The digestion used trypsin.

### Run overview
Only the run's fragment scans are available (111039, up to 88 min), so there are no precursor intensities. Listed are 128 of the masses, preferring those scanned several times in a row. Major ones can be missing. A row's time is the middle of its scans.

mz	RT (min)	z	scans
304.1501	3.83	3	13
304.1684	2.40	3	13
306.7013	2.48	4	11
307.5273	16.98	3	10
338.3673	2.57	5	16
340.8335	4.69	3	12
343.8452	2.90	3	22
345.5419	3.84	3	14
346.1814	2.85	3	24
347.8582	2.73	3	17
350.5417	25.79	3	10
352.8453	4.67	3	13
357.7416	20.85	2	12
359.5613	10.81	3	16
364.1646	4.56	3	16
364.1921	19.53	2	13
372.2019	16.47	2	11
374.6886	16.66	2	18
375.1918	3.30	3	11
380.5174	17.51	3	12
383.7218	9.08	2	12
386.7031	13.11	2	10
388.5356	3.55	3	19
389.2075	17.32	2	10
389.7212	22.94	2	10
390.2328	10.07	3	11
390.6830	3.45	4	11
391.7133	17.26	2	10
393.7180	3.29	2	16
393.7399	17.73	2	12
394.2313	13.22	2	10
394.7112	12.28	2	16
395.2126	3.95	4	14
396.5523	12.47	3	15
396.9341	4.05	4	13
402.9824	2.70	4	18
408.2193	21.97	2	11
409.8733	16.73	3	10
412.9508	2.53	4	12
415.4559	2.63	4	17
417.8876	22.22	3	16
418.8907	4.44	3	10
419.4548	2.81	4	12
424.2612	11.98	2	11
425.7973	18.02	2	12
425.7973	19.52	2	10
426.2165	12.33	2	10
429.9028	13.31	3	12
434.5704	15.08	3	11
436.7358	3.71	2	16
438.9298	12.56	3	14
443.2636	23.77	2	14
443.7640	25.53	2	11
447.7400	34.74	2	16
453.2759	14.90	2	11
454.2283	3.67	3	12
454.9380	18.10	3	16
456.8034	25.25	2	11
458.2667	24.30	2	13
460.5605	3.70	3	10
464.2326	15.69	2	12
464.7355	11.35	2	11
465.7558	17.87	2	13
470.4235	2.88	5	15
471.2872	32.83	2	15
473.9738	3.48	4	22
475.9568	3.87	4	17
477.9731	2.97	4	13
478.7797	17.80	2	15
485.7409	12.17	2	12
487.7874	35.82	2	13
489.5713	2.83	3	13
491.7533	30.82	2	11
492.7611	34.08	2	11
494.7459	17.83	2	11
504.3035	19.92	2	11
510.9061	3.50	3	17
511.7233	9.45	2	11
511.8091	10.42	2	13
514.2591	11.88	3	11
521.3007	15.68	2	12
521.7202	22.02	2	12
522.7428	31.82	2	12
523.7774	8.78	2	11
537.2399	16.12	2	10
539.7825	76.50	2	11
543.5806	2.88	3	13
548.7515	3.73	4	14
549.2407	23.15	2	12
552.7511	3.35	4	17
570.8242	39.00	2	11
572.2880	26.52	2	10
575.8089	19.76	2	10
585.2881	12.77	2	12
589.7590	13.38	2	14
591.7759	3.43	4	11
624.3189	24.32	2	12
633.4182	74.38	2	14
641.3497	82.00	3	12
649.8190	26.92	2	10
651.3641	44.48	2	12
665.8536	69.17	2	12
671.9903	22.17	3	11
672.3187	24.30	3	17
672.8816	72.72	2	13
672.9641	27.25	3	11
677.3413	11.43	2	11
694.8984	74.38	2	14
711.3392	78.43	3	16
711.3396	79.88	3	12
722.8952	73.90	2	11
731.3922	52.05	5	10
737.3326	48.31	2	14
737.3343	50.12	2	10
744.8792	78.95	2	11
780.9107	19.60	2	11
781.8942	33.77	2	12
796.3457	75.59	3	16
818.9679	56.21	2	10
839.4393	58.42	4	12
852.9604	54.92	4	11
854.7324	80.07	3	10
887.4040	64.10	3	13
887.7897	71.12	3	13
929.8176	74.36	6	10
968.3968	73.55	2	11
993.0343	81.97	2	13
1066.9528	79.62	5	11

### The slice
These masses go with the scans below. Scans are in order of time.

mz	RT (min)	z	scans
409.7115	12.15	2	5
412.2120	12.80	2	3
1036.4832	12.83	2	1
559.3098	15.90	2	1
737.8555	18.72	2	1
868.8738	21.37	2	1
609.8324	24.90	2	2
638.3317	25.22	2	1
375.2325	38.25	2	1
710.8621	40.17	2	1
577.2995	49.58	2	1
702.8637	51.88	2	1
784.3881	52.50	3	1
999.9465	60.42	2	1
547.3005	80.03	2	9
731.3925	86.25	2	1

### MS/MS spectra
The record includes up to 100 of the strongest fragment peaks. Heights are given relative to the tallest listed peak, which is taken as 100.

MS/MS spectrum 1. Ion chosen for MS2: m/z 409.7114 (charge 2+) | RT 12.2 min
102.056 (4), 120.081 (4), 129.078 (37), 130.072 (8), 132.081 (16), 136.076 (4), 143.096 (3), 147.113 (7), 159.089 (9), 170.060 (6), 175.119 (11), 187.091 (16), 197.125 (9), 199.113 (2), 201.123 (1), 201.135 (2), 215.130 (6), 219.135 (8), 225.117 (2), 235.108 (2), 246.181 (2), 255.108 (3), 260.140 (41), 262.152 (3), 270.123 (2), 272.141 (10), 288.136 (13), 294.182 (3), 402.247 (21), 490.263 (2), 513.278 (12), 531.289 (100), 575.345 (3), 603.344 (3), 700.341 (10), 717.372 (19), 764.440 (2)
Top hit: TWEIGGR
P(correct): 98%
Lower-ranked matches: none close
Fragment annotation: y1 (175.119) | y4 (402.247) | y5 (531.289) | y6 (717.372) | b2 (288.136) | y5-H2O (513.278) | y6-NH3 (700.341) | b2-H2O (270.123) | a2 (260.140) | immonium E (102.056) | immonium W (159.089)

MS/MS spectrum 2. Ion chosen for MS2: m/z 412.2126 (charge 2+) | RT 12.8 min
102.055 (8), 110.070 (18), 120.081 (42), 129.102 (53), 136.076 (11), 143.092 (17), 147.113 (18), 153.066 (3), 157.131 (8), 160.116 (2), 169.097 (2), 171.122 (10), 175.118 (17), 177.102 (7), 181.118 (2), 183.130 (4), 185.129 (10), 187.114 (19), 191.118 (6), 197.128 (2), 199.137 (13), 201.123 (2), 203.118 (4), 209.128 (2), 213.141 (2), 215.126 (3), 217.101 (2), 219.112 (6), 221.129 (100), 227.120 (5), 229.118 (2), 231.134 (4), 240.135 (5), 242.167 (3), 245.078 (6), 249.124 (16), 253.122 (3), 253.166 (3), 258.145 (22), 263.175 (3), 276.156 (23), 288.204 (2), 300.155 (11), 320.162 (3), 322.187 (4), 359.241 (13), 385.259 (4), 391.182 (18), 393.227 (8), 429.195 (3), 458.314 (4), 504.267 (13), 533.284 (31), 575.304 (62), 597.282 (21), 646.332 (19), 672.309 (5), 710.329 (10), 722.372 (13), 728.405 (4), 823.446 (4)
Top hit: TFADIEK
P(correct): 95%
Lower-ranked matches: none close
Fragment annotation: y1 (147.113) | y2 (276.156) | y4 (504.267) | y5 (575.304) | y6 (722.372) | b2 (249.124) | b3 (320.162) | y1-H2O (129.102) | y2-H2O (258.145) | a2 (221.129) | int. FA-CO (191.118) | int. DI-CO (201.123) | int. FA (219.112) | int. DI (229.118) | int. ADI (300.155) | immonium E (102.055) | immonium F (120.081)

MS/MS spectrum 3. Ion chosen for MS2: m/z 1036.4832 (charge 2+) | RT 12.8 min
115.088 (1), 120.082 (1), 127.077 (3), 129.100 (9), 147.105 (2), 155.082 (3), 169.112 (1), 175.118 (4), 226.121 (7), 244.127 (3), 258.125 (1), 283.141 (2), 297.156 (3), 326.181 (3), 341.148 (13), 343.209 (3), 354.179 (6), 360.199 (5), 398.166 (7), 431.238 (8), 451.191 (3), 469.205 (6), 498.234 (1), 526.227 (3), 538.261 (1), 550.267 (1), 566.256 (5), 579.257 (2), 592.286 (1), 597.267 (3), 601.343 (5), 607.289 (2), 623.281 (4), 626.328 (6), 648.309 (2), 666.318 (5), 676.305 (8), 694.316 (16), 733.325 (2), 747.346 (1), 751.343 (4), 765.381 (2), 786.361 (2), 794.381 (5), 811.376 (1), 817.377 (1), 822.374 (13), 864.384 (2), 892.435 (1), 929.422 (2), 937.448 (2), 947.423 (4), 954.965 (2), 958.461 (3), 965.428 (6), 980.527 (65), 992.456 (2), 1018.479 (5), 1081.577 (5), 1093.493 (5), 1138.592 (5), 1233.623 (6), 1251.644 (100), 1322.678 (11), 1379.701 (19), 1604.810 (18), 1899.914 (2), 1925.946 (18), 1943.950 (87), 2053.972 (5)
Top hit: unknown

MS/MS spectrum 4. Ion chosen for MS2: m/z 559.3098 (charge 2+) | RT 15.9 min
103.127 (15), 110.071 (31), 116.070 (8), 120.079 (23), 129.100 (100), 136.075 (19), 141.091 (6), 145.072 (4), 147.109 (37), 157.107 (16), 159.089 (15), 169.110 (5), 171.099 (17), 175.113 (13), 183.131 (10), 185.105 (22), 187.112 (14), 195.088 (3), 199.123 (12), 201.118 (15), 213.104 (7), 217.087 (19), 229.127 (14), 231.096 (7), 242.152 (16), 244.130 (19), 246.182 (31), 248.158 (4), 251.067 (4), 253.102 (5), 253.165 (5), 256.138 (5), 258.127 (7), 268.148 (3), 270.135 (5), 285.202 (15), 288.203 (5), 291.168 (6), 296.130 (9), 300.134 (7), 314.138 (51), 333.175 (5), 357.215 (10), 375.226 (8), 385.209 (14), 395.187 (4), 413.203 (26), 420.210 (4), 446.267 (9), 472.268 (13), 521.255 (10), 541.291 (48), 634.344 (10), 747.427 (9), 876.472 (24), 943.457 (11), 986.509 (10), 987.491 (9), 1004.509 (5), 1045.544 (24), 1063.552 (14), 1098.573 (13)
Top hit: IQELLTEGSK
P(correct): 90%
Lower-ranked matches: none close
Fragment annotation: y3 (291.168) | y4 (420.210) | y5 (521.255) | y6 (634.344) | y7 (747.427) | y8 (876.472) | b2 (242.152) | y9-H2O (986.509) | y9-NH3 (987.491)

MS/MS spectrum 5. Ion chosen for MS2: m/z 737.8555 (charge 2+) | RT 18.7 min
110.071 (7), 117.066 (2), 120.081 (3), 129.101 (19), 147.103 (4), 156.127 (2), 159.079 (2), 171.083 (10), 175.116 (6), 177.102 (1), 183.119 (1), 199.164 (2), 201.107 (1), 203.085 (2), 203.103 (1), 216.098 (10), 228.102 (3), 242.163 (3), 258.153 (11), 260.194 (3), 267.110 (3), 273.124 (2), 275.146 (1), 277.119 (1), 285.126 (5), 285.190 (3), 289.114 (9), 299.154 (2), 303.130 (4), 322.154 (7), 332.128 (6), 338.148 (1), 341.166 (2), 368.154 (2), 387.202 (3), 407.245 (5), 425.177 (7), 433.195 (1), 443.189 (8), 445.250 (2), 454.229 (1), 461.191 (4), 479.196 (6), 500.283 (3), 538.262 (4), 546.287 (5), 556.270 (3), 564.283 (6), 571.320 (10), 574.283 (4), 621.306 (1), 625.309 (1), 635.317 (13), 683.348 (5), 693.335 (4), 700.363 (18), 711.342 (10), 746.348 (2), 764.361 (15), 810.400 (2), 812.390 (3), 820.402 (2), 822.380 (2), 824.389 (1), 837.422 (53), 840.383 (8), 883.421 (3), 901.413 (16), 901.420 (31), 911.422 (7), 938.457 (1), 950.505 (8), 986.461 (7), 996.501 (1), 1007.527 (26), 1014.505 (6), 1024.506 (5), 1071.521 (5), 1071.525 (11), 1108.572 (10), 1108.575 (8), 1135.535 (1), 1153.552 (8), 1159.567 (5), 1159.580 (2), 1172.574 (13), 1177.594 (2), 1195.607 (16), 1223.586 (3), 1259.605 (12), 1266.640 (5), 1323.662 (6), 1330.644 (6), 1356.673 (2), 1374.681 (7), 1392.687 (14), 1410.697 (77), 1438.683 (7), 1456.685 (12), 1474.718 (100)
Top hit: SGASTGIHEALEM(+15.99)R
P(correct): 99%
Lower-ranked matches: none close
Fragment annotation: y2 (322.154) | y4 (564.283) | y5 (635.317) | y6 (764.361) | y7 (901.420) | y8 (1014.505) | y9 (1071.525) | y10 (1172.574) | y11 (1259.605) | y12 (1330.644) | b3 (216.098) | b4 (303.130) | b7 (574.283) | b8 (711.342) | b9 (840.383) | b10 (911.422) | b11 (1024.506) | b12 (1153.552) | y3-CH4SO (387.202) | y4-CH4SO (500.283) | y5-CH4SO (571.320) | y6-CH4SO (700.363) | y6-H2O (746.348) | y7-CH4SO (837.422) | y8-CH4SO (950.505) | y8-H2O (996.501) | y9-CH4SO (1007.527) | y10-CH4SO (1108.575) | y11-CH4SO (1195.607) | y11-H2O(2+) (621.306) | y12-CH4SO (1266.640) | y13-CH4SO (1323.662) | b6-H2O (443.189) | b7-H2O (556.270) | b8-H2O (693.335) | b9-H2O (822.380) | b12-H2O (1135.535) | a2 (117.066) | a7 (546.287) | a8 (683.348) | a9 (812.390) | a10 (883.421) | int. HEA (338.148) | immonium H (110.071)

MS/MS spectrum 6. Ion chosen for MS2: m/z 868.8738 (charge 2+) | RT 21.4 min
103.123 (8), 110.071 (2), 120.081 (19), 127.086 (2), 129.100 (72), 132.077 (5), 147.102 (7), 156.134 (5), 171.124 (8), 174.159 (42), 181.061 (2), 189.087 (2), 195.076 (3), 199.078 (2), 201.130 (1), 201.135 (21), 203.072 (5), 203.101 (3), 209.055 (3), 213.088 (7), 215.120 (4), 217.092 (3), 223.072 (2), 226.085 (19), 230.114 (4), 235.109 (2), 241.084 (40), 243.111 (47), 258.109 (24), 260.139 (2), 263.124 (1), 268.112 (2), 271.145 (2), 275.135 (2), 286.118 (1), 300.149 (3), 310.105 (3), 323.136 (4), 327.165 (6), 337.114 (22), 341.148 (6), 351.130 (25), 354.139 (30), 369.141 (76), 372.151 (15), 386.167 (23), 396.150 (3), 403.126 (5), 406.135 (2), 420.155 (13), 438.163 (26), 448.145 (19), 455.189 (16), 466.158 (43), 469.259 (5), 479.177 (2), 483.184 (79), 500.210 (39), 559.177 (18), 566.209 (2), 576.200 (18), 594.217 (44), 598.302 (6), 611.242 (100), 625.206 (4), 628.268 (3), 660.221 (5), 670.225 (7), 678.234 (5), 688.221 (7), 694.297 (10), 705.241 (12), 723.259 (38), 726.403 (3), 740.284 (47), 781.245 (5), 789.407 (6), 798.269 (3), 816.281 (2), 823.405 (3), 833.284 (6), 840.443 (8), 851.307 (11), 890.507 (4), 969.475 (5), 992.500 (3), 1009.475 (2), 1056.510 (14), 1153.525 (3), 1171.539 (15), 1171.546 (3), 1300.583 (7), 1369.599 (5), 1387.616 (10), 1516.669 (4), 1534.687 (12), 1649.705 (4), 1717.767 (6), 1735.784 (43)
Top hit: SDFSEDSENKEFFR
P(correct): 90%
Lower-ranked matches: none close
Fragment annotation: y3 (469.259) | y4 (598.302) | y5 (726.403) | y6 (840.443) | y7 (969.475) | y8 (1056.510) | y9 (1171.539) | y10 (1300.583) | y11 (1387.616) | y11(2+) (694.297) | y12 (1534.687) | y13 (1649.705) | b5 (566.209) | y6-NH3 (823.405) | y9-H2O (1153.525) | y11-H2O (1369.599) | y12-H2O (1516.669) | immonium F (120.081)

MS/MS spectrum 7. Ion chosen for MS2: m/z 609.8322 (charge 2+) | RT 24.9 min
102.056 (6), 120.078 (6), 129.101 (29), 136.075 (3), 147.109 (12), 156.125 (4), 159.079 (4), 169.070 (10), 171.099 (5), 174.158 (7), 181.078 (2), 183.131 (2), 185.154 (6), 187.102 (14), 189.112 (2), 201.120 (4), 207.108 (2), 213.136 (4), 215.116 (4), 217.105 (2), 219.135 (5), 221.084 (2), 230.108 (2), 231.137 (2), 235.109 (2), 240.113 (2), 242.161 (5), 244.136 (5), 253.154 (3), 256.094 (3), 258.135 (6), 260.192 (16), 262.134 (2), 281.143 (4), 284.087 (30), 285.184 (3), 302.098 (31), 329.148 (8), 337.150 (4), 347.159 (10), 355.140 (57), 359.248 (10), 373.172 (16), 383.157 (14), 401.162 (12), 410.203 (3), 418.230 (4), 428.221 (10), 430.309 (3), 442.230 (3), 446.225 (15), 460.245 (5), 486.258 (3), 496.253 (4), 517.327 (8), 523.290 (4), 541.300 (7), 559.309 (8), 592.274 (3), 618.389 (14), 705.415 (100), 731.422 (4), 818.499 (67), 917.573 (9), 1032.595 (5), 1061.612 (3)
Top hit: EGDVISTSAVIK
P(correct): 99%
Lower-ranked matches: none close
Fragment annotation: y2 (260.192) | y4 (430.309) | y5 (517.327) | y6 (618.389) | y7 (705.415) | y8 (818.499) | y9 (917.573) | y10 (1032.595) | b3 (302.098) | b4 (401.162) | y1-H2O (129.101) | b3-H2O (284.087) | b4-H2O (383.157) | a1 (102.056) | a2 (159.079) | a4 (373.172) | int. STSA (347.159)

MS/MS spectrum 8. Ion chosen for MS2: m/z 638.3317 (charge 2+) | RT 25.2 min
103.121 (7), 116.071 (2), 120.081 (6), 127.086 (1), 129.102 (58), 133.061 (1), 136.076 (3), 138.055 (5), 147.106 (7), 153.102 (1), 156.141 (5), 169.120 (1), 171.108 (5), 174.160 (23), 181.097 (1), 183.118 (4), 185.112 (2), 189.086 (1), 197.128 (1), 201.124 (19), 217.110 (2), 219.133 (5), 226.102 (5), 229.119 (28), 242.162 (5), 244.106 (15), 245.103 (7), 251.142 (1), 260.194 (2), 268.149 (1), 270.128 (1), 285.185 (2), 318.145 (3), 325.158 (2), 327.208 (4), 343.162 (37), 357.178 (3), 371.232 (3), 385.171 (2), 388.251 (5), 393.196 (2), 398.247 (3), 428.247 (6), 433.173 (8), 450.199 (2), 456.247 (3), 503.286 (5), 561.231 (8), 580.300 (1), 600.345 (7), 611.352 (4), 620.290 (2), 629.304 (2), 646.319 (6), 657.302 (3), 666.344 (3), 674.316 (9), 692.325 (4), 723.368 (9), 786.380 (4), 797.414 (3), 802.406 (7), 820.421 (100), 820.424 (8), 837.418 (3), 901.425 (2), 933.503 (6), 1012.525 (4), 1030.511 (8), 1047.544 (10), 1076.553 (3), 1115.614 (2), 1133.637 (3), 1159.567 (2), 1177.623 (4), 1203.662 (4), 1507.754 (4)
Top hit: VENLPGYDQLK
P(correct): 99%
Lower-ranked matches: none close
Fragment annotation: y2 (260.194) | y3 (388.251) | y4 (503.286) | y5 (666.344) | y6 (723.368) | y7 (820.421) | y8 (933.503) | y9 (1047.544) | b2 (229.119) | b3 (343.162) | b4 (456.247) | y1-H2O (129.102) | y3-NH3 (371.232) | y5-NH3(2+) (325.158) | y7-H2O (802.406) | y9-NH3 (1030.511) | y10-NH3 (1159.567) | a2 (201.124) | int. PGY (318.145) | int. ENL (357.178) | int. PGYD (433.173) | int. PGYDQ (561.231) | int. PGYDQL (674.316) | immonium Y (136.076)

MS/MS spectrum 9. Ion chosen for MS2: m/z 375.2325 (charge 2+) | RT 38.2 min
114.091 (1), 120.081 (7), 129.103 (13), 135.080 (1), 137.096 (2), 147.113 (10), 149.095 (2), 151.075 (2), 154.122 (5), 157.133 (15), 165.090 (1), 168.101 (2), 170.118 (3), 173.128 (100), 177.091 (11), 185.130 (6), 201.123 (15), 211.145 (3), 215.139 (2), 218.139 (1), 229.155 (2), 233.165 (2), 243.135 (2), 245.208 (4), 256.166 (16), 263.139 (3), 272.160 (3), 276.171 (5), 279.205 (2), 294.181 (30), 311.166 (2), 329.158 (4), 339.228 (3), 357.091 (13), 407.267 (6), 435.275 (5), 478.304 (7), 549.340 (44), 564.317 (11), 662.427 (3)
Top hit: SLAAIFK
P(correct): 99%
Lower-ranked matches: none close
Fragment annotation: y1 (147.113) | y2 (294.181) | y3 (407.267) | y4 (478.304) | y5 (549.340) | y6 (662.427) | b2 (201.123) | b3 (272.160) | y1-H2O (129.103) | y2-H2O (276.171) | a2 (173.128) | int. LA-CO (157.133) | int. LA (185.130) | int. LAA (256.166) | immonium F (120.081)

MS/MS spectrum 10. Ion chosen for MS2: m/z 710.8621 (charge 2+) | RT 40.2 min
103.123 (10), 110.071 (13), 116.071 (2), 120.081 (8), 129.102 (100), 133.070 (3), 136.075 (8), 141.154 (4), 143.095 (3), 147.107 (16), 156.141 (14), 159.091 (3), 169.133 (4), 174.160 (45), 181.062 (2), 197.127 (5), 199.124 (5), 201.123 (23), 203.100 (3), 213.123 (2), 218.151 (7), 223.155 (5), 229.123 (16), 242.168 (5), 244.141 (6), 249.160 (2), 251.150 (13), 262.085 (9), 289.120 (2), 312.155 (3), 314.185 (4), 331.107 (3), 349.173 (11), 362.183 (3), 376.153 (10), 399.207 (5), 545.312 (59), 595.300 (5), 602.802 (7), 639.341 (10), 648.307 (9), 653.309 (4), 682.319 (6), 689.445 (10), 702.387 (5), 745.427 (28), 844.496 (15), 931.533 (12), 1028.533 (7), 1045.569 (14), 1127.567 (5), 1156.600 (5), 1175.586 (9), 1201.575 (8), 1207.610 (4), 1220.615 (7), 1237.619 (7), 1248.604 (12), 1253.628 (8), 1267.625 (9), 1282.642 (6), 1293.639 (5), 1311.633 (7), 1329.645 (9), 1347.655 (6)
Top hit: DIM(+15.99)NSVSIPVMAK
P(correct): 99%
Lower-ranked matches: none close
Fragment annotation: y2 (218.151) | y5 (545.312) | y7 (745.427) | y8 (844.496) | y9 (931.533) | y10 (1045.569) | b3 (376.153) | y1-H2O (129.102) | y11-NH3 (1175.586) | b3-CH4SO (312.155) | a2 (201.123) | int. PVMA (399.207)

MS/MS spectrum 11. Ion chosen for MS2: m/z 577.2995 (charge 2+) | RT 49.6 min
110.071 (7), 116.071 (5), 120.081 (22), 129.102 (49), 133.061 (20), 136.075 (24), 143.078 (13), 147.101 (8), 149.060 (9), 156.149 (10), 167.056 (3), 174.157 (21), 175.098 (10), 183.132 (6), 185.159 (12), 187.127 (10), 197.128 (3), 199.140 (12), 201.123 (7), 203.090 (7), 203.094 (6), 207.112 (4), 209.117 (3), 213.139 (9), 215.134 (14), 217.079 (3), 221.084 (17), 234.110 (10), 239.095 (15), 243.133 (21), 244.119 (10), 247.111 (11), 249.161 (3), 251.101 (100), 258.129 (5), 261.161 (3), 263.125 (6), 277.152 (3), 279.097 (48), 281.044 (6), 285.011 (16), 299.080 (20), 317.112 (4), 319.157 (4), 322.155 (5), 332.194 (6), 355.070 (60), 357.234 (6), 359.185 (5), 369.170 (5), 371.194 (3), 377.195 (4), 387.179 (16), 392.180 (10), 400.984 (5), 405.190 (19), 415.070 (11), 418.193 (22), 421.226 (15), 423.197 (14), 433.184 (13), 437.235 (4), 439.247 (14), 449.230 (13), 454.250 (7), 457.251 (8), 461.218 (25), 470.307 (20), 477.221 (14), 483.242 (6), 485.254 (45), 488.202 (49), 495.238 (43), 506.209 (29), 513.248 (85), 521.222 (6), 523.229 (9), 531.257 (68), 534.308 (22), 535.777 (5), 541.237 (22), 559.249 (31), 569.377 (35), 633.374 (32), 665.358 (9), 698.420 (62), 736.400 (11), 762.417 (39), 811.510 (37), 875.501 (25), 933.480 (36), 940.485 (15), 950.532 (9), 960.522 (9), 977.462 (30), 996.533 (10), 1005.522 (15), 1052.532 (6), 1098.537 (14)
Top hit: DYLEVLVM(+15.99)R
P(correct): 99%
Lower-ranked matches: none close
Fragment annotation: y2 (322.155) | y3 (421.226) | y4 (534.308) | y5 (633.374) | y6 (762.417) | y7 (875.501) | b2 (279.097) | b3 (392.180) | b4 (521.222) | y4-CH4SO (470.307) | y5-CH4SO (569.377) | y6-CH4SO (698.420) | a2 (251.101) | immonium Y (136.075)

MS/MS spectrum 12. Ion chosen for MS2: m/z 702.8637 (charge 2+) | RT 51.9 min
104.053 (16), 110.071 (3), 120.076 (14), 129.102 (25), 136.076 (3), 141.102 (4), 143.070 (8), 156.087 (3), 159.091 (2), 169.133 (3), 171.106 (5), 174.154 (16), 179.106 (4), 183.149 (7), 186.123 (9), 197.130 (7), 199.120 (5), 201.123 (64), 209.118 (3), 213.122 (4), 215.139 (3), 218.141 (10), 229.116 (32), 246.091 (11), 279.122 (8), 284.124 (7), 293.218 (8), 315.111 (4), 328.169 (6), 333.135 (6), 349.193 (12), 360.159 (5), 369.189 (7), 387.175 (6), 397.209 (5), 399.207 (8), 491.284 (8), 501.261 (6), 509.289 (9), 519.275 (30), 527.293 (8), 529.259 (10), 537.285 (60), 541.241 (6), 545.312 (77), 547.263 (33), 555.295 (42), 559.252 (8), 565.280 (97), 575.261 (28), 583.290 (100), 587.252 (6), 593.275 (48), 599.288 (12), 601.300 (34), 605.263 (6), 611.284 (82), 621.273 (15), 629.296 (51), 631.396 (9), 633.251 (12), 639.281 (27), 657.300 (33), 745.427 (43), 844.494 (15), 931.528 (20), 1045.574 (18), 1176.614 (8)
Relative to scan 10, this peptide measures about 16.00 Da lighter. The peaks in common include that scan's y5, y7, y8, y9 and y10. Shifted by that mass: that scan's b3 to 360.159.
Top hit: DIMNSVSIPVMAK
P(correct): 99%
Lower-ranked matches: none close
Fragment annotation: y3 (349.193) | y5 (545.312) | y7 (745.427) | y8 (844.494) | y9 (931.528) | y10 (1045.574) | y11 (1176.614) | b2 (229.116) | b3 (360.159) | y1-H2O (129.102) | a2 (201.123) | int. PVM (328.169) | int. PVMA (399.207) | immonium M (104.053)

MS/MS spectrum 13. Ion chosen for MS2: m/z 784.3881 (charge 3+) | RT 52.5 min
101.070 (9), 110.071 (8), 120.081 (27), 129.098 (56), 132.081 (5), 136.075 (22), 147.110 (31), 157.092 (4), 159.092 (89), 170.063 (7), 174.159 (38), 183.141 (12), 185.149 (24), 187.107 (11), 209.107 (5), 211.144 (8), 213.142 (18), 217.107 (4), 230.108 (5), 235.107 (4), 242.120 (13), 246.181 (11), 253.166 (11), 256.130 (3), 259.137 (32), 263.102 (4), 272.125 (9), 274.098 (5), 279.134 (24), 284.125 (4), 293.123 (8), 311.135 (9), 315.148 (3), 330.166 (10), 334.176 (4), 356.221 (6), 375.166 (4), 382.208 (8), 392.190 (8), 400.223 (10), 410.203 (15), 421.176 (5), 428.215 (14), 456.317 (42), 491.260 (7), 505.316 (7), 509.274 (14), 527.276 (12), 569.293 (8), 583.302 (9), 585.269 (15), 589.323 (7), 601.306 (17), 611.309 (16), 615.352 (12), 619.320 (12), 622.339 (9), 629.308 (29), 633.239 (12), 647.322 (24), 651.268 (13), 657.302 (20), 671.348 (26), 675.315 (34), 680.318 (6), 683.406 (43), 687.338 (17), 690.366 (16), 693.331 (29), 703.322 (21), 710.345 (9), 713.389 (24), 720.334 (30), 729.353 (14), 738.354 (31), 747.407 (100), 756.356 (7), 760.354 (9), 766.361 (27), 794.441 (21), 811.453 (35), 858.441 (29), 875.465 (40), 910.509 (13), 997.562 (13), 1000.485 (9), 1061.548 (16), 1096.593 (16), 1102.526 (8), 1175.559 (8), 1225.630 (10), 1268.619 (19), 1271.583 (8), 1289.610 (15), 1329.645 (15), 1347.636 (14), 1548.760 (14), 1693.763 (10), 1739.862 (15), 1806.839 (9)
Top hit: GPSSVVITGDFDNWQGSM(+15.99)PLVK at M+1
P(correct): 90%
Lower-ranked matches: none close
Fragment annotation: y1 (147.110) | y2 (246.181) | y4 (456.317) | y7 (747.407) | y8 (875.465) | y9 (1061.548) | b5 (428.215) | b6 (527.276) | b12 (1175.559) | b13 (1289.610) | y7-CH4SO (683.406) | y8-NH3 (858.441) | y12-H2O(2+) (710.345) | y15-NH3 (1693.763) | y16-NH3 (1806.839) | b4-H2O (311.135) | b5-H2O (410.203) | b6-H2O (509.274) | b13-H2O (1271.583) | int. PSS (272.125) | immonium Q (101.070) | immonium F (120.081) | immonium W (159.092)

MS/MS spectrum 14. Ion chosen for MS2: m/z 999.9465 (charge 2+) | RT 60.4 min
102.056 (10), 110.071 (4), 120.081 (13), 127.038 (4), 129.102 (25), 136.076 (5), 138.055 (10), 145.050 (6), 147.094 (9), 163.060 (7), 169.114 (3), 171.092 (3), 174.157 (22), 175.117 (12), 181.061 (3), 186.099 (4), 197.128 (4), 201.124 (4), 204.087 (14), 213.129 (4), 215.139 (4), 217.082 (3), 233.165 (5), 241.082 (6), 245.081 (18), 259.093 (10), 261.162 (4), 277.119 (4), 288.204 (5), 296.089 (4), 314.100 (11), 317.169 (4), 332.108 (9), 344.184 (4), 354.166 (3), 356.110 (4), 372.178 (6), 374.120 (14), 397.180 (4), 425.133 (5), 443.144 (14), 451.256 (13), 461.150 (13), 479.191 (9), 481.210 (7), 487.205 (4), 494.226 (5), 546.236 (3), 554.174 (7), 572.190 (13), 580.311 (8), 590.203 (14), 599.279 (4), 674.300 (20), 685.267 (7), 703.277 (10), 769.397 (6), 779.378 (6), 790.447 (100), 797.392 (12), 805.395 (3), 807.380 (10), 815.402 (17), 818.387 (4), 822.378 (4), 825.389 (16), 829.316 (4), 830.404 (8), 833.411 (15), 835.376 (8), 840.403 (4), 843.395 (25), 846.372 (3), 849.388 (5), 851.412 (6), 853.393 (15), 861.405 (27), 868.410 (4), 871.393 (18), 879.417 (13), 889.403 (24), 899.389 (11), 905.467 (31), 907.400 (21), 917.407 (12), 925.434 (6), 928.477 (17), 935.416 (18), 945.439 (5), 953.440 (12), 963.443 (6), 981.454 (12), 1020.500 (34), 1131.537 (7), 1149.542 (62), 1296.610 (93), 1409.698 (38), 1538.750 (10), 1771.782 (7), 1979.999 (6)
Top hit: ESDEELFEDDPIEYIR
P(correct): 99%
Lower-ranked matches: none close
Fragment annotation: y1 (175.117) | y2 (288.204) | y4 (580.311) | y6 (790.447) | y7 (905.467) | y8 (1020.500) | y9 (1149.542) | y10 (1296.610) | y11 (1409.698) | y12 (1538.750) | y15(2+) (935.416) | b2 (217.082) | b3 (332.108) | b4 (461.150) | b5 (590.203) | b6 (703.277) | y9-H2O (1131.537) | y13-H2O(2+) (825.389) | b3-H2O (314.100) | b4-H2O (443.144) | b5-H2O (572.190) | b6-H2O (685.267) | a1 (102.056) | int. LF-CO (233.165) | int. EE-H2O (241.082) | int. EE (259.093) | int. LF (261.162) | int. FE (277.119) | int. EEL-H2O (354.166) | int. DEE-H2O (356.110) | int. EEL (372.178) | int. DEE (374.120) | int. DEEL (487.205) | immonium F (120.081) | immonium Y (136.076)

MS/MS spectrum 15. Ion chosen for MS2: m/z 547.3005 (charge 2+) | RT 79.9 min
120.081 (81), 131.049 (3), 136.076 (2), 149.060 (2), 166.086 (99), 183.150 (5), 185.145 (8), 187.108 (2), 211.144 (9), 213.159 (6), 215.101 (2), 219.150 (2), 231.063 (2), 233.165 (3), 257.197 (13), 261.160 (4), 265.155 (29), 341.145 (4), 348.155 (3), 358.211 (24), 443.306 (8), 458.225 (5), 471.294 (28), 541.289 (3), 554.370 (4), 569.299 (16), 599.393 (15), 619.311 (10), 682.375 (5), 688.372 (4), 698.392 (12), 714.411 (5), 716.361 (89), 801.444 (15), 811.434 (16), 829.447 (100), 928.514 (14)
Top hit: DDKPLFLVF
P(correct): 99%
Lower-ranked matches: none close
Fragment annotation: y1 (166.086) | y2 (265.155) | b2 (231.063) | b5 (569.299) | b6 (716.361) | b7 (829.447) | b8 (928.514) | b3-H2O (341.145) | b7-H2O (811.434) | a6 (688.372) | int. PL-CO (183.150) | int. PL (211.144) | int. LV (213.159) | int. LF-CO (233.165) | int. LF (261.160) | int. PLF (358.211) | int. PLFL (471.294) | immonium F (120.081)

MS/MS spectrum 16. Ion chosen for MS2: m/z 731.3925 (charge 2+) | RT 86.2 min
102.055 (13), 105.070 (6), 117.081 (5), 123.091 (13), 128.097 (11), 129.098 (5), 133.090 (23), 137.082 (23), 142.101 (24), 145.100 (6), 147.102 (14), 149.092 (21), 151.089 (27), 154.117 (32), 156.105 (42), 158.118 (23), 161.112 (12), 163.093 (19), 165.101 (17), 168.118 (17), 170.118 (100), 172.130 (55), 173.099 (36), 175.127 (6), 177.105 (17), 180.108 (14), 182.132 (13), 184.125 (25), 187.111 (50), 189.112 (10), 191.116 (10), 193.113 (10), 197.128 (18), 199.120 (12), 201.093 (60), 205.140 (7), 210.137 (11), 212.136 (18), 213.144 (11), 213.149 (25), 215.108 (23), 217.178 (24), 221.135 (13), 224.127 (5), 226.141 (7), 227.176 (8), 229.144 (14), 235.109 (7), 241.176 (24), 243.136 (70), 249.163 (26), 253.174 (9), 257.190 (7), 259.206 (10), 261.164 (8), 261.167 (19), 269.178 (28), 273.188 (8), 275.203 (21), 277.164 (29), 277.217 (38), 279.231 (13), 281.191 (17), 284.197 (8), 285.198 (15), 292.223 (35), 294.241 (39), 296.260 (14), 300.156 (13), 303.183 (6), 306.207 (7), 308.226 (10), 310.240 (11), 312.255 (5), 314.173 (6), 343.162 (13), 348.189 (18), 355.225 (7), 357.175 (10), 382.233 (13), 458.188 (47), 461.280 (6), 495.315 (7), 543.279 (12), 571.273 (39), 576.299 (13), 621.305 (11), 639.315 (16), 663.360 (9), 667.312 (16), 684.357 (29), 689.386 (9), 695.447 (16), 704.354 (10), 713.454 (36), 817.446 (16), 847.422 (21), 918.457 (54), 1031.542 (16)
Top hit: DVQDLIYAIVAEL
P(correct): 98%
Lower-ranked matches: none close
Fragment annotation: b3 (343.162) | b4 (458.188) | b5 (571.273) | b6 (684.357) | b7 (847.422) | b8 (918.457) | b9 (1031.542) | y2-H2O (243.136) | y3-H2O (314.173) | a2 (187.111) | a5 (543.279) | immonium E (102.055)

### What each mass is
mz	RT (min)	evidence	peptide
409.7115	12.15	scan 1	TWEIGGR
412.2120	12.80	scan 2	TFADIEK
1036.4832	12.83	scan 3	unknown
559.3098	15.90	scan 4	IQELLTEGSK
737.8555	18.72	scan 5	SGASTGIHEALEM(+15.99)R
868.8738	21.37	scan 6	SDFSEDSENKEFFR
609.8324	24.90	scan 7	EGDVISTSAVIK
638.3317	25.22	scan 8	VENLPGYDQLK
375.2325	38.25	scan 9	SLAAIFK
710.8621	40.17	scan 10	DIM(+15.99)NSVSIPVMAK
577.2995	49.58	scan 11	DYLEVLVM(+15.99)R
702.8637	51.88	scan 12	DIMNSVSIPVMAK
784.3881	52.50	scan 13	GPSSVVITGDFDNWQGSM(+15.99)PLVK at M+1
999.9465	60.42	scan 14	ESDEELFEDDPIEYIR
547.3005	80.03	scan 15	DDKPLFLVF
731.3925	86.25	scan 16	DVQDLIYAIVAEL